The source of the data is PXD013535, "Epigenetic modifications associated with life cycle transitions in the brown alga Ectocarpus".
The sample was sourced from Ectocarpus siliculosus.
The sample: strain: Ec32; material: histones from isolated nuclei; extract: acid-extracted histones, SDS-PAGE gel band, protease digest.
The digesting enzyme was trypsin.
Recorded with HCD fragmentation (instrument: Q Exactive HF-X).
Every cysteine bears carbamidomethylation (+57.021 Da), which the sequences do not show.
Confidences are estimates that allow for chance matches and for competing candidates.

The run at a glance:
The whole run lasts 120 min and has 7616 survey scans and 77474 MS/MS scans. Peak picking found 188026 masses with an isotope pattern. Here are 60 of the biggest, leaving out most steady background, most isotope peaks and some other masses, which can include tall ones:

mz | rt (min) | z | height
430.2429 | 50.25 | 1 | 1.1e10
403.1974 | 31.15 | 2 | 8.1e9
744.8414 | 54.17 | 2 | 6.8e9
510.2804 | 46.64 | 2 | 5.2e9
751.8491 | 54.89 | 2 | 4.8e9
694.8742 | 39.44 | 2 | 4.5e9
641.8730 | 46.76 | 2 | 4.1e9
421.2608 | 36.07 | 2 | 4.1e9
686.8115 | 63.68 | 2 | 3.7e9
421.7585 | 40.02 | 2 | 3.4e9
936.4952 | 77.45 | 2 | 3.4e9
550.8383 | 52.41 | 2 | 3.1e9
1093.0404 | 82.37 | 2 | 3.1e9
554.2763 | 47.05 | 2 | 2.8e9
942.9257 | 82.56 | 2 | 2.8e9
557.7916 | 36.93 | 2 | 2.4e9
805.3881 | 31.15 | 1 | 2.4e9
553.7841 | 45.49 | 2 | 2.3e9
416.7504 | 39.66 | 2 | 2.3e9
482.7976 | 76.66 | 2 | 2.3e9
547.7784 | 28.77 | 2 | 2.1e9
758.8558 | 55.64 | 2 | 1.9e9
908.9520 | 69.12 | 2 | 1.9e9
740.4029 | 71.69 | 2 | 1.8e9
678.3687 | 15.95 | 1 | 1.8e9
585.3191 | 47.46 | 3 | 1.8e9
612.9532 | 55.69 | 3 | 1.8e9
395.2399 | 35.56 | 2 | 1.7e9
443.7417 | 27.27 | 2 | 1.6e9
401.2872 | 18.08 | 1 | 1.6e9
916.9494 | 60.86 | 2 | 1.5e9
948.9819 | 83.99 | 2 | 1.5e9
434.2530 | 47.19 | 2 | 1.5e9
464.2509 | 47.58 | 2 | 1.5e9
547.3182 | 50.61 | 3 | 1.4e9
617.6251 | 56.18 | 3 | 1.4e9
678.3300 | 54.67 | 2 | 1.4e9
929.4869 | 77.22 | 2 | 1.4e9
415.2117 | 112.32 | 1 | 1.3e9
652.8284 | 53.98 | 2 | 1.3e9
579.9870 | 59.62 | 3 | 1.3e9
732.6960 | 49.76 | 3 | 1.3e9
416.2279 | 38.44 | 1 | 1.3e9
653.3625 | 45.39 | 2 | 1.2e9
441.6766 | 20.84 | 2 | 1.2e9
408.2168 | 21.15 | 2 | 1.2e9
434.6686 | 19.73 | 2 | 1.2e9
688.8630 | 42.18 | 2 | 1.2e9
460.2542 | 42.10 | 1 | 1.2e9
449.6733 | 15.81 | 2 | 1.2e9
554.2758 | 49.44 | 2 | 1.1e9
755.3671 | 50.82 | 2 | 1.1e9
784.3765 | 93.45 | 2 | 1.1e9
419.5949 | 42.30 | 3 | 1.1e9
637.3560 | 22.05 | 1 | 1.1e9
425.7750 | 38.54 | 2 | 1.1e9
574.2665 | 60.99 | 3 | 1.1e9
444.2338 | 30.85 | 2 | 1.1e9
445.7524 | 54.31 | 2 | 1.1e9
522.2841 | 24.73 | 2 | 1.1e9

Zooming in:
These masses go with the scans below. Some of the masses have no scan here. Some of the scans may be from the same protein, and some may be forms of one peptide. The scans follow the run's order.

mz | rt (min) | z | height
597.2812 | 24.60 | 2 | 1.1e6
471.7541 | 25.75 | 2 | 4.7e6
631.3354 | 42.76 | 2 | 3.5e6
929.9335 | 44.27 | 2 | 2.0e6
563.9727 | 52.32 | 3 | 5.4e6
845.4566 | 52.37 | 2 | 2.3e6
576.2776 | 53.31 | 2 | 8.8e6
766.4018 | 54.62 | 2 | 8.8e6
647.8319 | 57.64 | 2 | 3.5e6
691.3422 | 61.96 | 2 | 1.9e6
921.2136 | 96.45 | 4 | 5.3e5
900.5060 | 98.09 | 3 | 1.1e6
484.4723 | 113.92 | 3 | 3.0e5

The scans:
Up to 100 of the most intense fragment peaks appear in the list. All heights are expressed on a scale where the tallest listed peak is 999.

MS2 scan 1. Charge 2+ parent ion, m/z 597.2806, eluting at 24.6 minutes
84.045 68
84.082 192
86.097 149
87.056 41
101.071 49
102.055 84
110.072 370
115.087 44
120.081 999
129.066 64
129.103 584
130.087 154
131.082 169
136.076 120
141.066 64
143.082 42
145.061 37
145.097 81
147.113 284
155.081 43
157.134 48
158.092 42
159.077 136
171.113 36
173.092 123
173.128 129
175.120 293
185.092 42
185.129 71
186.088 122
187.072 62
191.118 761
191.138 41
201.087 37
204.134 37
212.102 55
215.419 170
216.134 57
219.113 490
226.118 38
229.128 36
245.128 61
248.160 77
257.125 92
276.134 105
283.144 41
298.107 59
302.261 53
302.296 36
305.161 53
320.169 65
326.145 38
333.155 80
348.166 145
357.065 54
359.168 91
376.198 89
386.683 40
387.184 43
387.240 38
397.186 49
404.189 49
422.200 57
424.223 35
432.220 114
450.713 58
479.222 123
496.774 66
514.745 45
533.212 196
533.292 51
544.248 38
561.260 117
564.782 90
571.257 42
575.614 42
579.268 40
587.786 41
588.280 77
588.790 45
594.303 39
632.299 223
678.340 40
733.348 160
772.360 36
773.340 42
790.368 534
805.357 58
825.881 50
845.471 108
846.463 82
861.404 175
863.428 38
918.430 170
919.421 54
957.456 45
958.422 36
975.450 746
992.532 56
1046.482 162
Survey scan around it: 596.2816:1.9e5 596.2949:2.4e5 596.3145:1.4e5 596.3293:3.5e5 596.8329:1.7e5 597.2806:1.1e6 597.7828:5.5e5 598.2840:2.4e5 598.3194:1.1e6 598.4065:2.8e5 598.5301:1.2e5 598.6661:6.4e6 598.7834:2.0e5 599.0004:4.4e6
Interpretation: FAGGAGTAEQER
Confidence: 99%
Protein: Plastid lipid-associated protein/fibrillin conserved domain-containing protein (Esi_0035_0130, D7FYX5)
Peaks accounted for: imm E-H2O 84.045, imm Q 101.071, imm E 102.055, imm F 120.081, int. AG 129.066, int. GT-CO 131.082, int. GT-H2O 141.066, int. TA-CO 145.097, int. TA-H2O 155.081, y1-NH3 158.092, int. GT 159.077, int. TA 173.092, y1 175.120, int. AGG 186.088, a2 191.118, int. AE 201.087, b2 219.113, int. AGGA 257.125, b3 276.134, a4 305.161, b4 333.155, a5 376.198, y7-H2O²⁺ 386.683, b5 404.189, y8-H2O²⁺ 422.200, y3 432.220, y9-H2O²⁺ 450.713, y10-H2O²⁺ 479.222, y11-H2O²⁺ 514.745, b7-H2O 544.248, y4 561.260, parent-H2O²⁺ 588.280, y5 632.299, y6 733.348, y7-H2O 772.360, y7-NH3 773.340, y7 790.368, y8 861.404, y9 918.430, y10-NH3 958.422, y10 975.450, y11 1046.482

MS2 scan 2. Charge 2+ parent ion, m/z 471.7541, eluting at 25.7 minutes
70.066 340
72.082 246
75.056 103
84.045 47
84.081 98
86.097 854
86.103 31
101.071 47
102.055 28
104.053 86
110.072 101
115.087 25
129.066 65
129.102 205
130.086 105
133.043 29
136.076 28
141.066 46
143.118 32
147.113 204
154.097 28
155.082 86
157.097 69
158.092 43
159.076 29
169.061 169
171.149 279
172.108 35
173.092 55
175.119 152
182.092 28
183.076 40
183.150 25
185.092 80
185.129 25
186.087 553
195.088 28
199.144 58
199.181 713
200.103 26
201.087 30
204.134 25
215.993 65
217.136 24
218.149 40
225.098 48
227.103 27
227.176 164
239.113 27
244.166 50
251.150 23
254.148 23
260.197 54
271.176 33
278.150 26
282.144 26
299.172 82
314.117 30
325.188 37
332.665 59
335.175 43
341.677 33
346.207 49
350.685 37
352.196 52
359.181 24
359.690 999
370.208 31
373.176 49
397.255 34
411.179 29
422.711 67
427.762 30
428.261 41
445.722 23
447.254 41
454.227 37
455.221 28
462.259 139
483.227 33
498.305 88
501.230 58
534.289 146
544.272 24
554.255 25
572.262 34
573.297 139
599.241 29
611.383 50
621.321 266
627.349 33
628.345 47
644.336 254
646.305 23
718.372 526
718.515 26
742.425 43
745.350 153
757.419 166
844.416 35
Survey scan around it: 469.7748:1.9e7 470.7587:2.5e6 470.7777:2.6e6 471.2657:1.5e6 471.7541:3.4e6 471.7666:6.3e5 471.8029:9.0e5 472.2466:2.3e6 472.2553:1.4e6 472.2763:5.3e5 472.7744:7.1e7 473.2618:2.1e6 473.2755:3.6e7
Interpretation: GQLATPAER
Confidence: 95%
Protein: Plastid lipid-associated protein/fibrillin conserved domain-containing protein (Esi_0035_0130, D7FYX5)
Peaks accounted for: imm P 70.066, imm E-H2O 84.045, imm L/I 86.097, imm Q 101.071, imm E 102.055, a2 158.092, b2-NH3 169.061, y1 175.119, b2 186.087, a3 271.176, y5-H2O²⁺ 278.150, b3-NH3 282.144, b3 299.172, b4-H2O 352.196, b4 370.208, b5-NH3 454.227, y4-NH3 455.221, y5 573.297, y6 644.336, y7 757.419

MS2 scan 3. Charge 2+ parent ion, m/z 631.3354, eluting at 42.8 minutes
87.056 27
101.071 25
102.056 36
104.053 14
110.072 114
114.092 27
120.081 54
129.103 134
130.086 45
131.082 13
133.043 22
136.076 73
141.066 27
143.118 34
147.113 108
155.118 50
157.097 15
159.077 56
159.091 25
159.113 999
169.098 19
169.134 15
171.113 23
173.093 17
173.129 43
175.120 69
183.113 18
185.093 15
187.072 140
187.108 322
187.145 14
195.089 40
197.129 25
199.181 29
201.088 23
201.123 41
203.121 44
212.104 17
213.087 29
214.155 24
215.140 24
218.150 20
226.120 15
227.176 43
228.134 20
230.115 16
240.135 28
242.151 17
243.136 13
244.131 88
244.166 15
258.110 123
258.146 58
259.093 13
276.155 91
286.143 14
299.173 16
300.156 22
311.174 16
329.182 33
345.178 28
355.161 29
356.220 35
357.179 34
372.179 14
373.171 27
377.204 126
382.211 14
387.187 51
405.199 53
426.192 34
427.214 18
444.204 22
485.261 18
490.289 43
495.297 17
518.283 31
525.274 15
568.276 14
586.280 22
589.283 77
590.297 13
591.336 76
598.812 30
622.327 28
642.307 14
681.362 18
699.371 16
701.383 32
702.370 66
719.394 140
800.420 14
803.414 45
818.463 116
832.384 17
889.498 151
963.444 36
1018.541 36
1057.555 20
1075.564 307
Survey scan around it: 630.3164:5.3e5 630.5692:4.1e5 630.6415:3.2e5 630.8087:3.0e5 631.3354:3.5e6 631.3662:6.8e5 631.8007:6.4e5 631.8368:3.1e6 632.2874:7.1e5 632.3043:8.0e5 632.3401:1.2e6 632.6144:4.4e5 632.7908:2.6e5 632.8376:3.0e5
Interpretation: SVGEAVQTITEK
Confidence: 99%
Protein: Plastid lipid-associated protein/fibrillin conserved domain-containing protein (Esi_0035_0130, D7FYX5)
Peaks accounted for: imm Q 101.071, imm E 102.056, y1-H2O 129.103, y1-NH3 130.086, int. AV-CO 143.118, y1 147.113, int. VG 157.097, int. GE-CO 159.077, a2 159.113, b2-H2O 169.098, int. AV 171.113, int. EA-CO 173.093, int. GE 187.072, b2 187.108, int. TI-CO 187.145, int. TI-H2O 197.129, int. EA 201.088, int. QT-H2O 212.104, int. TI 215.140, b3-H2O 226.120, int. VQ 228.134, int. QT 230.115, b3 244.131, int. GEA 258.110, y2-H2O 258.146, y2 276.155, int. VGE 286.143, int. AVQ 299.173, int. EAV 300.156, int. VQT-H2O 311.174, int. VQT 329.182, a4 345.178, b4-H2O 355.161, int. VGEA 357.179, b4 373.171, y3 377.204, y4 490.289, y5 591.336, parent-H2O²⁺ 622.327, y6-H2O 701.383, y6-NH3 702.370, y6 719.394, y7 818.463, y8 889.498, y9 1018.541, y10-H2O 1057.555, y10 1075.564

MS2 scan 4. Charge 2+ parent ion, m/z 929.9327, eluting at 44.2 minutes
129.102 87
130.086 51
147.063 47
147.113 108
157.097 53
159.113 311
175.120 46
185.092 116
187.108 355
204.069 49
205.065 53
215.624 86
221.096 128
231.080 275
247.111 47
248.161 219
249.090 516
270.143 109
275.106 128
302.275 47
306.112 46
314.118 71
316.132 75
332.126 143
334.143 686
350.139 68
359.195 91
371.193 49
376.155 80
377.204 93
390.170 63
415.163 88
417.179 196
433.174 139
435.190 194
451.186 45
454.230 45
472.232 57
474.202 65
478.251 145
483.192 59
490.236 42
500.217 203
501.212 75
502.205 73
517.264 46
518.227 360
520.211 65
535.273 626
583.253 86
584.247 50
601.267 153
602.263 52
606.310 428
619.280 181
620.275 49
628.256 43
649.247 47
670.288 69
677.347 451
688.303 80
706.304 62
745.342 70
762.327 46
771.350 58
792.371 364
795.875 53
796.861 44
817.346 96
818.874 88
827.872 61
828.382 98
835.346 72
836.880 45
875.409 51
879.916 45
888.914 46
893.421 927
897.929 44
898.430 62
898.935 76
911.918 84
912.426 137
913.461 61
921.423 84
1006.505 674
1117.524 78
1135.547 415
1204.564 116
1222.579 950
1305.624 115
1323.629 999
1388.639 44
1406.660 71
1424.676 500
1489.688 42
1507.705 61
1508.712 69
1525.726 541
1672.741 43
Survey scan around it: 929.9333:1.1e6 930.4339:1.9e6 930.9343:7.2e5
Interpretation: SVM(+15.99)TTTSEITDAAGTETK
Confidence: 99%
Protein: Plastid lipid-associated protein/fibrillin conserved domain-containing protein (Esi_0035_0130, D7FYX5)
Peaks accounted for: y1-H2O 129.102, y1-NH3 130.086, y1 147.113, a2 159.113, b2 187.108, int. M(+15.99)T-CO 221.096, int. M(+15.99)T-H2O 231.080, int. VM(+15.99) 247.111, y2 248.161, int. M(+15.99)T 249.090, b3-CH4SO 270.143, b3-H2O 316.132, int. M(+15.99)TT-H2O 332.126, b3 334.143, int. M(+15.99)TT 350.139, y3-H2O 359.195, b4-CH4SO 371.193, y3 377.204, b4-H2O 417.179, b4 435.190, int. M(+15.99)TTT 451.186, y4 478.251, y5-H2O 517.264, b5-H2O 518.227, y5 535.273, y6 606.310, b6-H2O 619.280, y7 677.347, b7-H2O 706.304, y8 792.371, y16-H2O²⁺ 827.872, b8-H2O 835.346, y16²⁺ 836.880, y9-H2O 875.409, y9 893.421, parent-CH4SO²⁺ 897.929, parent-CH4SO²⁺ M+1 898.430, parent-CH4SO²⁺ M+2 898.935, parent-NH3²⁺ 921.423, y10 1006.505, y11 1135.547, y12-H2O 1204.564, y12 1222.579, y13-H2O 1305.624, y13 1323.629, y14-H2O 1406.660, y14 1424.676, y15-H2O 1507.705, y15-H2O M+1 1508.712, y15 1525.726

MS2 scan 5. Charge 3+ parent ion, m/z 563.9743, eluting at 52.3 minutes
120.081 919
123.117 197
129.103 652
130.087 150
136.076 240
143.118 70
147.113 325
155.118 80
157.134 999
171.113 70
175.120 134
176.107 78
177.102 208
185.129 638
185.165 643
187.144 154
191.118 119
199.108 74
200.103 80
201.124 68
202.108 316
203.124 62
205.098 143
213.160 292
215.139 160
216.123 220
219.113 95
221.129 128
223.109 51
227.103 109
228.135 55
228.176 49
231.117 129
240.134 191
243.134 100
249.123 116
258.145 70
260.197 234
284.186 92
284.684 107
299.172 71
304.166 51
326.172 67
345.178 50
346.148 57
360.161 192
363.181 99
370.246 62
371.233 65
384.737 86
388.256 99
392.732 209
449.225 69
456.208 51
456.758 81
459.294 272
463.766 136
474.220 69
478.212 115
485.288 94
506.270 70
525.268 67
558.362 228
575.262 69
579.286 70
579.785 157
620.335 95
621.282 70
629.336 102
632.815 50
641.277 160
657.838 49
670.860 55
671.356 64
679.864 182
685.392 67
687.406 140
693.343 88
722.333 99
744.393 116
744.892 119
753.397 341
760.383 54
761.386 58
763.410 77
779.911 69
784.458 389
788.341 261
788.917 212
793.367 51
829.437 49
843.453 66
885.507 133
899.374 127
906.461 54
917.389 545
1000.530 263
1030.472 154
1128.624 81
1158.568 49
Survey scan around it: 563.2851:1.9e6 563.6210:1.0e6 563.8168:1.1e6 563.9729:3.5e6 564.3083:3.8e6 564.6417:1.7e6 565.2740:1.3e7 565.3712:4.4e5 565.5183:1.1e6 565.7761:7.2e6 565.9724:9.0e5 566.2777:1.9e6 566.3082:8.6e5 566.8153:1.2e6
Interpretation: LAFTEKDTPEVAQLK
Confidence: 99%
Protein: Plastid lipid-associated protein/fibrillin conserved domain-containing protein (Esi_0035_0130, D7FYX5)
Peaks accounted for: imm F 120.081, y1-H2O 129.103, y1-NH3 130.087, int. VA-CO 143.118, y1 147.113, a2 157.134, int. VA 171.113, b2 185.129, int. AF-CO 191.118, int. TP 199.108, int. AQ 200.103, int. AF 219.113, int. FT-CO 221.129, int. PE 227.103, int. EK-H2O 240.134, int. FT 249.123, int. EK 258.145, y2 260.197, int. VAQ 299.172, int. PEV 326.172, int. KDT 345.178, y3-H2O 370.246, y3-NH3 371.233, y3 388.256, y7²⁺ 392.732, y4 459.294, int. TEKD 474.220, int. PEVAQ 525.268, y5 558.362, y11-H2O²⁺ 620.335, y11²⁺ 629.336, y12-H2O²⁺ 670.860, y12-NH3²⁺ 671.356, y12²⁺ 679.864, y6 687.406, y13-H2O²⁺ 744.393, y13-H2O²⁺ M+1 744.892, y13²⁺ 753.397, y14-H2O²⁺ 779.911, y7 784.458, y14²⁺ 788.917, y8 885.507, b8 906.461, y9 1000.530, y10 1128.624

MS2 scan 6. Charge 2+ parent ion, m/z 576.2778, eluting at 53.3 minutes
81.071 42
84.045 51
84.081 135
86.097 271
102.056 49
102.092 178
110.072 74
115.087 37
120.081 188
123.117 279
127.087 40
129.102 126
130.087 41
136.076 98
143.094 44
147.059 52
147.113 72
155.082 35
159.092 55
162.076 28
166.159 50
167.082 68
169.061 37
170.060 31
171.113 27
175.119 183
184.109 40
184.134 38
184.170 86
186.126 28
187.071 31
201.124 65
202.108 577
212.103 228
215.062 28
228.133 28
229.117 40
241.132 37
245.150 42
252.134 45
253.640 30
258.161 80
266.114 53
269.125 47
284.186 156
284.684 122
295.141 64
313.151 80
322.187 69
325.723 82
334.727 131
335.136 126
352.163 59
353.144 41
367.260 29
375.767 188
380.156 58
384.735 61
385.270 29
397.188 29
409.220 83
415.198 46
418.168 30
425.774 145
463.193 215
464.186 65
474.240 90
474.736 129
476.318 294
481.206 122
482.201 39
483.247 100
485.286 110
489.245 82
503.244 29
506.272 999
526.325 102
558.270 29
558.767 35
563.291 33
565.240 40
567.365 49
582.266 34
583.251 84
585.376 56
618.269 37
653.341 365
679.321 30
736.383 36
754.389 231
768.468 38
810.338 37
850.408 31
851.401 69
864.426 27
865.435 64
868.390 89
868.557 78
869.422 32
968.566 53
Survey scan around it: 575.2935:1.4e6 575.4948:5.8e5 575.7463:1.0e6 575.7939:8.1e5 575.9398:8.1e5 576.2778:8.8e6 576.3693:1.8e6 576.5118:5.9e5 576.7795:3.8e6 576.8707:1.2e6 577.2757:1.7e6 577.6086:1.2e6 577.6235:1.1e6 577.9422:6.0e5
Interpretation: EGPNTFPSFR
Confidence: 99%
Protein: Plastid lipid-associated protein/fibrillin conserved domain-containing protein (Esi_0035_0130, D7FYX5)
Peaks accounted for: imm E-H2O 84.045, a1 102.056, imm F 120.081, b2-H2O 169.061, y1 175.119, b2 187.071, b3-H2O 266.114, int. GPN 269.125, int. PNT-H2O 295.141, int. PNT 313.151, y2 322.187, b4-H2O 380.156, y3 409.220, y8-H2O²⁺ 474.240, y8-NH3²⁺ 474.736, b5-H2O 481.206, y8²⁺ 483.247, y4-NH3 489.245, y9-NH3²⁺ 503.244, y4 506.272, y5 653.341, y6-H2O 736.383, y6 754.389, y7-NH3 851.401

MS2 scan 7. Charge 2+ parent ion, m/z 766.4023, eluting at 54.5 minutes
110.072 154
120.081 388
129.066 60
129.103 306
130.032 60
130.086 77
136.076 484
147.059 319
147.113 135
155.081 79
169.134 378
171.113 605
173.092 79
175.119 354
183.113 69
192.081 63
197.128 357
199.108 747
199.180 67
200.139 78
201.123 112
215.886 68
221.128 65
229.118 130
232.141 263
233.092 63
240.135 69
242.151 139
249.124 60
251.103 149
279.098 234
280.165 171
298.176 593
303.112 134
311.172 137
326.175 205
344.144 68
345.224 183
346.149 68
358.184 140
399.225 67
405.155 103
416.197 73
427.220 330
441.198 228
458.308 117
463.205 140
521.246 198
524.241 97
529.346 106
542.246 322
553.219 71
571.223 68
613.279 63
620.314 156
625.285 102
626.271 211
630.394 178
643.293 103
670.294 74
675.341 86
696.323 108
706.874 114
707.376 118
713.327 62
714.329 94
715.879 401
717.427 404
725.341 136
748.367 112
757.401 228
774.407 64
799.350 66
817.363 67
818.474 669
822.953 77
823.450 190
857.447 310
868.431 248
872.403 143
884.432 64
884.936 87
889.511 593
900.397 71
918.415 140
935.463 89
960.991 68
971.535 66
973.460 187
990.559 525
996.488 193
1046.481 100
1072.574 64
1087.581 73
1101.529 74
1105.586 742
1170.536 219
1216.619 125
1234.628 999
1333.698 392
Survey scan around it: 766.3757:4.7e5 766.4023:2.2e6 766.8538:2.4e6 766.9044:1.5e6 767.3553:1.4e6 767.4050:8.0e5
Interpretation: TPVEDTATSTALLGR
Confidence: 99%
Protein: Plastid lipid-associated protein/fibrillin conserved domain-containing protein (Esi_0035_0130, D7FYX5)
Peaks accounted for: int. TA-H2O 155.081, int. PV-CO 169.134, a2 171.113, int. TA 173.092, y1 175.119, int. PV 197.128, b2 199.108, int. VE-CO 201.123, int. VE 229.118, y2 232.141, b3-H2O 280.165, b3 298.176, int. VED 344.144, y3 345.224, a4 399.225, b4 427.220, int. PVED 441.198, y4 458.308, b5-H2O 524.241, y5 529.346, b5 542.246, int. PVEDTA 613.279, b6-H2O 625.285, y6 630.394, b6 643.293, b7-H2O 696.323, y14-H2O²⁺ 706.874, y14-H2O²⁺ M+1 707.376, b7 714.329, y14²⁺ 715.879, y7 717.427, parent-H2O²⁺ 757.401, y8 818.474, y9 889.511, y10 990.559, y11-H2O 1087.581, y11 1105.586, y12-H2O 1216.619, y12 1234.628, y13 1333.698

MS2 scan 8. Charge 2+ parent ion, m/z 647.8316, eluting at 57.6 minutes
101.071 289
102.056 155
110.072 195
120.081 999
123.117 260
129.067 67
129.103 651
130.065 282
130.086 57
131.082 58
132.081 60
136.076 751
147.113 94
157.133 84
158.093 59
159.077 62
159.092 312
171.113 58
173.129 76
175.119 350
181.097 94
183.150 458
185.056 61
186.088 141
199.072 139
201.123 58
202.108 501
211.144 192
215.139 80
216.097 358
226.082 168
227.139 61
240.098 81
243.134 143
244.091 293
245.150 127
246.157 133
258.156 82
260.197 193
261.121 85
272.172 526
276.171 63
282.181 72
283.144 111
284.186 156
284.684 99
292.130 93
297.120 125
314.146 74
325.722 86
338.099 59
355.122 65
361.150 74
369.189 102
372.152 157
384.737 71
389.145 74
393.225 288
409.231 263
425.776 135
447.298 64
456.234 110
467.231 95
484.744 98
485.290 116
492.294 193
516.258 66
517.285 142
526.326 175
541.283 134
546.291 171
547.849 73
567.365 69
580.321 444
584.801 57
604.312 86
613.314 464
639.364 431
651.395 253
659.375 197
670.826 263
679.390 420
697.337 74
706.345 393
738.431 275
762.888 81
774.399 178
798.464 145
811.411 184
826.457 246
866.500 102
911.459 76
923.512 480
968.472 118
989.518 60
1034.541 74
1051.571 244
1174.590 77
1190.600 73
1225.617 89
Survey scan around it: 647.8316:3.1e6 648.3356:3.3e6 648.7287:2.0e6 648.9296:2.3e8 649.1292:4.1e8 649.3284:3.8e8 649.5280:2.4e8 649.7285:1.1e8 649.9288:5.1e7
Interpretation: NEQGQVFVFAR
Confidence: 99%
Protein: Plastid lipid-associated protein/fibrillin conserved domain-containing protein (Esi_0035_0130, D7FYX5)
Peaks accounted for: imm Q 101.071, imm E 102.056, imm F 120.081, y1-NH3 158.093, y1 175.119, a2 216.097, b2-H2O 226.082, b2 244.091, y2 246.157, int. QGQ 314.146, b3-NH3 355.122, b3 372.152, y3 393.225, y4 492.294, y5 639.364, y6 738.431, y8 923.512, y9-NH3 1034.541, y9 1051.571
Likely co-fragmented peptide: RTPPAGVFYQGWSATPIANGSLGHDIHHPR (5+, m/z 648.73): b2 258.156, y2 272.172, y3 409.231, y4 546.291, b6 580.321, y5 659.375, b7 679.390, y6 774.399, b8 826.457, y7 911.459, b9 989.518, y11 1225.617

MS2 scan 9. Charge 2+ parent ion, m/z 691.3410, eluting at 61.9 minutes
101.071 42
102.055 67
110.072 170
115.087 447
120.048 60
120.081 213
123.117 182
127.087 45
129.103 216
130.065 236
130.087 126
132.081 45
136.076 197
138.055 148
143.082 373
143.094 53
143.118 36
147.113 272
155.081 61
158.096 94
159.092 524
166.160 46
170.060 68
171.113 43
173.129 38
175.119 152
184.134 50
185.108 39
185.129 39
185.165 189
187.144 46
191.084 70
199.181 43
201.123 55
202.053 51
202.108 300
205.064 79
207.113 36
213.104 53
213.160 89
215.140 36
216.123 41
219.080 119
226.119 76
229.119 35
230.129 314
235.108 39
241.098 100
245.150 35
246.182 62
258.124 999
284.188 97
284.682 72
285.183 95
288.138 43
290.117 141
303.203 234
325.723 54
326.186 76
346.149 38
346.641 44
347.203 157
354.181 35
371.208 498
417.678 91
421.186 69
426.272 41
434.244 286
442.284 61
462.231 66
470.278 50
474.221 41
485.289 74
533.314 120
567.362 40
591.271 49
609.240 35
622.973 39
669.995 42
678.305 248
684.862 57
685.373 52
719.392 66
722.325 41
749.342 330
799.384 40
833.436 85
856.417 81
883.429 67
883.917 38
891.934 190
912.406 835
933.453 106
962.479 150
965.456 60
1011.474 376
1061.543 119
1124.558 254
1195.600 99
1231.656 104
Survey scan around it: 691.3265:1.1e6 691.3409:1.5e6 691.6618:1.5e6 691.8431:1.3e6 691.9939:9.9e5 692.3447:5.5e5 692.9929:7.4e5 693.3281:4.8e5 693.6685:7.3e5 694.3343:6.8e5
Interpretation: WALVYASEDATR
Confidence: 99%
Protein: Plastid lipid-associated protein/fibrillin conserved domain-containing protein (Esi_0035_0130, D7FYX5)
Peaks accounted for: imm E 102.055, imm Y 136.076, imm W 159.092, y1 175.119, a2 230.129, b2 258.124, y3 347.203, b3 371.208, a4 442.284, y4 462.231, b4 470.278, y5 591.271, y6 678.305, y7 749.342, y8 912.406, y9 1011.474, y10 1124.558, y11 1195.600
Likely co-fragmented peptide: AAM(+15.99)ANNDHGLVENWVMGVK (3+, m/z 691.33): b2 143.082, y1 147.113, y2 246.182, b3 290.117, y3 303.203, y4 434.244, y5 533.314, y6 719.392, y7 833.436, y8 962.479, y9 1061.543, y11 1231.656

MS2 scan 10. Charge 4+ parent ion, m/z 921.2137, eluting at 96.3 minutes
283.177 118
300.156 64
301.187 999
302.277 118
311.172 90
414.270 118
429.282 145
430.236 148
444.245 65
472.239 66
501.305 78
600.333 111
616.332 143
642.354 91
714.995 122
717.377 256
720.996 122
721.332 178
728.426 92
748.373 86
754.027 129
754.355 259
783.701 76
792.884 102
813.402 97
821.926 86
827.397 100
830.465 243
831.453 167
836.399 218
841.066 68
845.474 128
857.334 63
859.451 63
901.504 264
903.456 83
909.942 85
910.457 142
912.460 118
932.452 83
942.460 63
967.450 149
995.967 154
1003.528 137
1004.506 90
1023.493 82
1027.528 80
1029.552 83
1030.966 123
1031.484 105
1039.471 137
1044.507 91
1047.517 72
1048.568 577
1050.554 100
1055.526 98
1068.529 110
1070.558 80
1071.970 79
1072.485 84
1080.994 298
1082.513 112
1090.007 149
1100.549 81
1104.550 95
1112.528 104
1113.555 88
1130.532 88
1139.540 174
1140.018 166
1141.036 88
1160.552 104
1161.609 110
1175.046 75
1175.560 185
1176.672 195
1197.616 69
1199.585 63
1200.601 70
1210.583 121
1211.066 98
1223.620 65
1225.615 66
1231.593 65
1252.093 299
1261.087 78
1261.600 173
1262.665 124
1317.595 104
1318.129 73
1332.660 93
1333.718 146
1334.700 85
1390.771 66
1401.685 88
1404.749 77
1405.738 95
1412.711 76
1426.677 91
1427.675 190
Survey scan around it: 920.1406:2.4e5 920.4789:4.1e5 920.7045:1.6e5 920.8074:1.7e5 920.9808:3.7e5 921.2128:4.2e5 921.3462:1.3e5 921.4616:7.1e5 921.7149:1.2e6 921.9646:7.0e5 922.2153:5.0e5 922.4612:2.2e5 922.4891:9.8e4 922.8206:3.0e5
Interpretation: KATEGIKPPFGGGGDGDSFDGSTVAATIFAITDSLPGK
Confidence: 99%
Protein: Plastid lipid-associated protein/fibrillin conserved domain-containing protein (Esi_0035_0130, D7FYX5)
Peaks accounted for: b3-H2O 283.177, y6-NH3²⁺ 300.156, b3 301.187, y4 414.270, b4 430.236, y5 501.305, b6 600.333, y6 616.332, y7 717.377, b7 728.426, b25³⁺ 783.701, b17²⁺ 792.884, b18-H2O²⁺ 827.397, y8 830.465, b18²⁺ 836.399, b27³⁺ 841.066, y9 901.504, b19²⁺ 909.942, b20²⁺ 967.450, b21²⁺ 995.967, b22-NH3²⁺ 1030.966, b22²⁺ 1039.471, y10 1048.568, b23-H2O²⁺ 1080.994, b23²⁺ 1090.007, b24-H2O²⁺ 1130.532, b24²⁺ 1139.540, b25²⁺ 1175.046, b26²⁺ 1210.583, b13-NH3 1223.620, b27-H2O²⁺ 1252.093, b27²⁺ 1261.087, y13 1333.718, y14 1404.749, b15 1412.711, b30²⁺ 1426.677

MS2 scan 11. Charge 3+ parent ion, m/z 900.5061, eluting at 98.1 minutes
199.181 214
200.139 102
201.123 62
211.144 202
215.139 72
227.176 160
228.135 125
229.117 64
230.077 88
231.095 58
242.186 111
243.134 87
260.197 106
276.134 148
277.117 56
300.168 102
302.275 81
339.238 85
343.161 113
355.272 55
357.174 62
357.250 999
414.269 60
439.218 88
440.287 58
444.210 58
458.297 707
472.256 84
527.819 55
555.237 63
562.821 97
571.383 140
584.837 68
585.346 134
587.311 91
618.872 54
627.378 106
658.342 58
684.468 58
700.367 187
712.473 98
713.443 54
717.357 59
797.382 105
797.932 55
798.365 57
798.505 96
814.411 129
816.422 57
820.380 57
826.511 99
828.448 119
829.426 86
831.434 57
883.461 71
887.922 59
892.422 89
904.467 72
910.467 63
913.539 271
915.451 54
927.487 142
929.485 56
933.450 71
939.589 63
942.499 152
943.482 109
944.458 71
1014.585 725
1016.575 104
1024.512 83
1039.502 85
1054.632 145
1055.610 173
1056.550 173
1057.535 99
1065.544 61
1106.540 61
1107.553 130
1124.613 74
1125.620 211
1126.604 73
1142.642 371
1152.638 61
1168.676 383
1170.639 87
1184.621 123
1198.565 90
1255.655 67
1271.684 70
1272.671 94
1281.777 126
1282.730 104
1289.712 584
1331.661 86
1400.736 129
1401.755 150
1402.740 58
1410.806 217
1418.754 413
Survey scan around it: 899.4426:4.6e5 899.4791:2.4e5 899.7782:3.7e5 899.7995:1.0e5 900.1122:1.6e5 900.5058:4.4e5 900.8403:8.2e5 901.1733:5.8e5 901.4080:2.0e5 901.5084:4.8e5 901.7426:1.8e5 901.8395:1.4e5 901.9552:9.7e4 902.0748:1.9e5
Interpretation: LLKPLFNLDNIEFQTDNLLTPLK
Confidence: 99%
Protein: Plastid lipid-associated protein/fibrillin conserved domain-containing protein (Esi_0035_0130, D7FYX5)
Peaks accounted for: a2 199.181, int. NL-CO 200.139, int. LD-CO 201.123, int. PL 211.144, int. LT 215.139, b2 227.176, int. NL 228.135, int. LD 229.117, int. DN 230.077, y2-H2O 242.186, int. IE 243.134, y2 260.197, int. FQ 276.134, int. EF 277.117, y3-H2O 339.238, int. NLD 343.161, b3 355.272, y3 357.250, y4-H2O 440.287, int. TDNL 444.210, y4 458.297, int. PLFN 472.256, b9²⁺ 527.819, y10-H2O²⁺ 562.821, y5 571.383, b10²⁺ 584.837, y6 684.468, int. PLFNLD 700.367, b6 712.473, y7 798.505, b7 826.511, y8 913.539, b16-H2O²⁺ 942.499, y9 1014.585, b9 1054.632, b18-NH3²⁺ 1056.550, y10-NH3 1125.620, y10 1142.642, b10 1168.676, y11-NH3 1272.671, y11 1289.712, y12-H2O 1400.736, b12 1410.806, y12 1418.754

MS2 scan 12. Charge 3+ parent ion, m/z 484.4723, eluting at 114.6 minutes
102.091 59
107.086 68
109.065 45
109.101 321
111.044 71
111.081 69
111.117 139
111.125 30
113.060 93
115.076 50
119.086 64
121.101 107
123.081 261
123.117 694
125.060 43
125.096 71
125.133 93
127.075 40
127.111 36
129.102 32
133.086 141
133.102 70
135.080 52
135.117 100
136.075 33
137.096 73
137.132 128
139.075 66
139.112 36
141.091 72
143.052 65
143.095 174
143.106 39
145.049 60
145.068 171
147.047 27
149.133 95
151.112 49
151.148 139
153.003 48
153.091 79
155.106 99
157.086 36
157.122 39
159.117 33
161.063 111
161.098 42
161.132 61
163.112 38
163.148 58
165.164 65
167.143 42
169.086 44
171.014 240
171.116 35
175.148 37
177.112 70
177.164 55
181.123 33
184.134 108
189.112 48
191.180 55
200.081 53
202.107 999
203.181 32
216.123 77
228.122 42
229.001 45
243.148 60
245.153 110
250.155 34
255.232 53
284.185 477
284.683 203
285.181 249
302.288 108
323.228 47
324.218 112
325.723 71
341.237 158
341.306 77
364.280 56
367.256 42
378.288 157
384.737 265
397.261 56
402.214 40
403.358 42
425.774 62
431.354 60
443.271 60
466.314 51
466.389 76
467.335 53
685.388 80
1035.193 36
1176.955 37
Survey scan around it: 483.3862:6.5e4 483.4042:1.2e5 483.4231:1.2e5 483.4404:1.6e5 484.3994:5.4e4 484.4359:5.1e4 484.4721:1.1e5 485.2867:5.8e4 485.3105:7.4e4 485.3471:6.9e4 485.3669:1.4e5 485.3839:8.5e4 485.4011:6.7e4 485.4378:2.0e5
Interpretation: none found

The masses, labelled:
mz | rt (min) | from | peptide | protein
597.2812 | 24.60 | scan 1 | FAGGAGTAEQER | Plastid lipid-associated protein/fibrillin conserved domain-containing protein (D7FYX5)
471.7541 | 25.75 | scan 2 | GQLATPAER | Plastid lipid-associated protein/fibrillin conserved domain-containing protein (D7FYX5)
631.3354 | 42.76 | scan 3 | SVGEAVQTITEK | Plastid lipid-associated protein/fibrillin conserved domain-containing protein (D7FYX5)
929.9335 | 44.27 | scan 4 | SVM(+15.99)TTTSEITDAAGTETK | Plastid lipid-associated protein/fibrillin conserved domain-containing protein (D7FYX5)
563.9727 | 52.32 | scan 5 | LAFTEKDTPEVAQLK | Plastid lipid-associated protein/fibrillin conserved domain-containing protein (D7FYX5)
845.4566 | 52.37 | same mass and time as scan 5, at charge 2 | LAFTEKDTPEVAQLK | Plastid lipid-associated protein/fibrillin conserved domain-containing protein (D7FYX5)
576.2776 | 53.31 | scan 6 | EGPNTFPSFR | Plastid lipid-associated protein/fibrillin conserved domain-containing protein (D7FYX5)
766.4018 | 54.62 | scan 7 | TPVEDTATSTALLGR | Plastid lipid-associated protein/fibrillin conserved domain-containing protein (D7FYX5)
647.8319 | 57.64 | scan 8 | NEQGQVFVFAR | Plastid lipid-associated protein/fibrillin conserved domain-containing protein (D7FYX5)
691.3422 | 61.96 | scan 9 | WALVYASEDATR | Plastid lipid-associated protein/fibrillin conserved domain-containing protein (D7FYX5)
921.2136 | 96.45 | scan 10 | KATEGIKPPFGGGGDGDSFDGSTVAATIFAITDSLPGK | Plastid lipid-associated protein/fibrillin conserved domain-containing protein (D7FYX5)
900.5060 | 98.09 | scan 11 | LLKPLFNLDNIEFQTDNLLTPLK | Plastid lipid-associated protein/fibrillin conserved domain-containing protein (D7FYX5)
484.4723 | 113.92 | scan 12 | not assigned | -

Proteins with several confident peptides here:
- Scans 1, 2, 3, 4, 5, 6, 7, 8, 9, 10 and 11: 11 peptides of Plastid lipid-associated protein/fibrillin conserved domain-containing protein (Esi_0035_0130, D7FYX5). These scans cover residues 86-112, 125-133, 147-173, 183-232, 254-281, 297-319 and 341-351 of its 358 residues.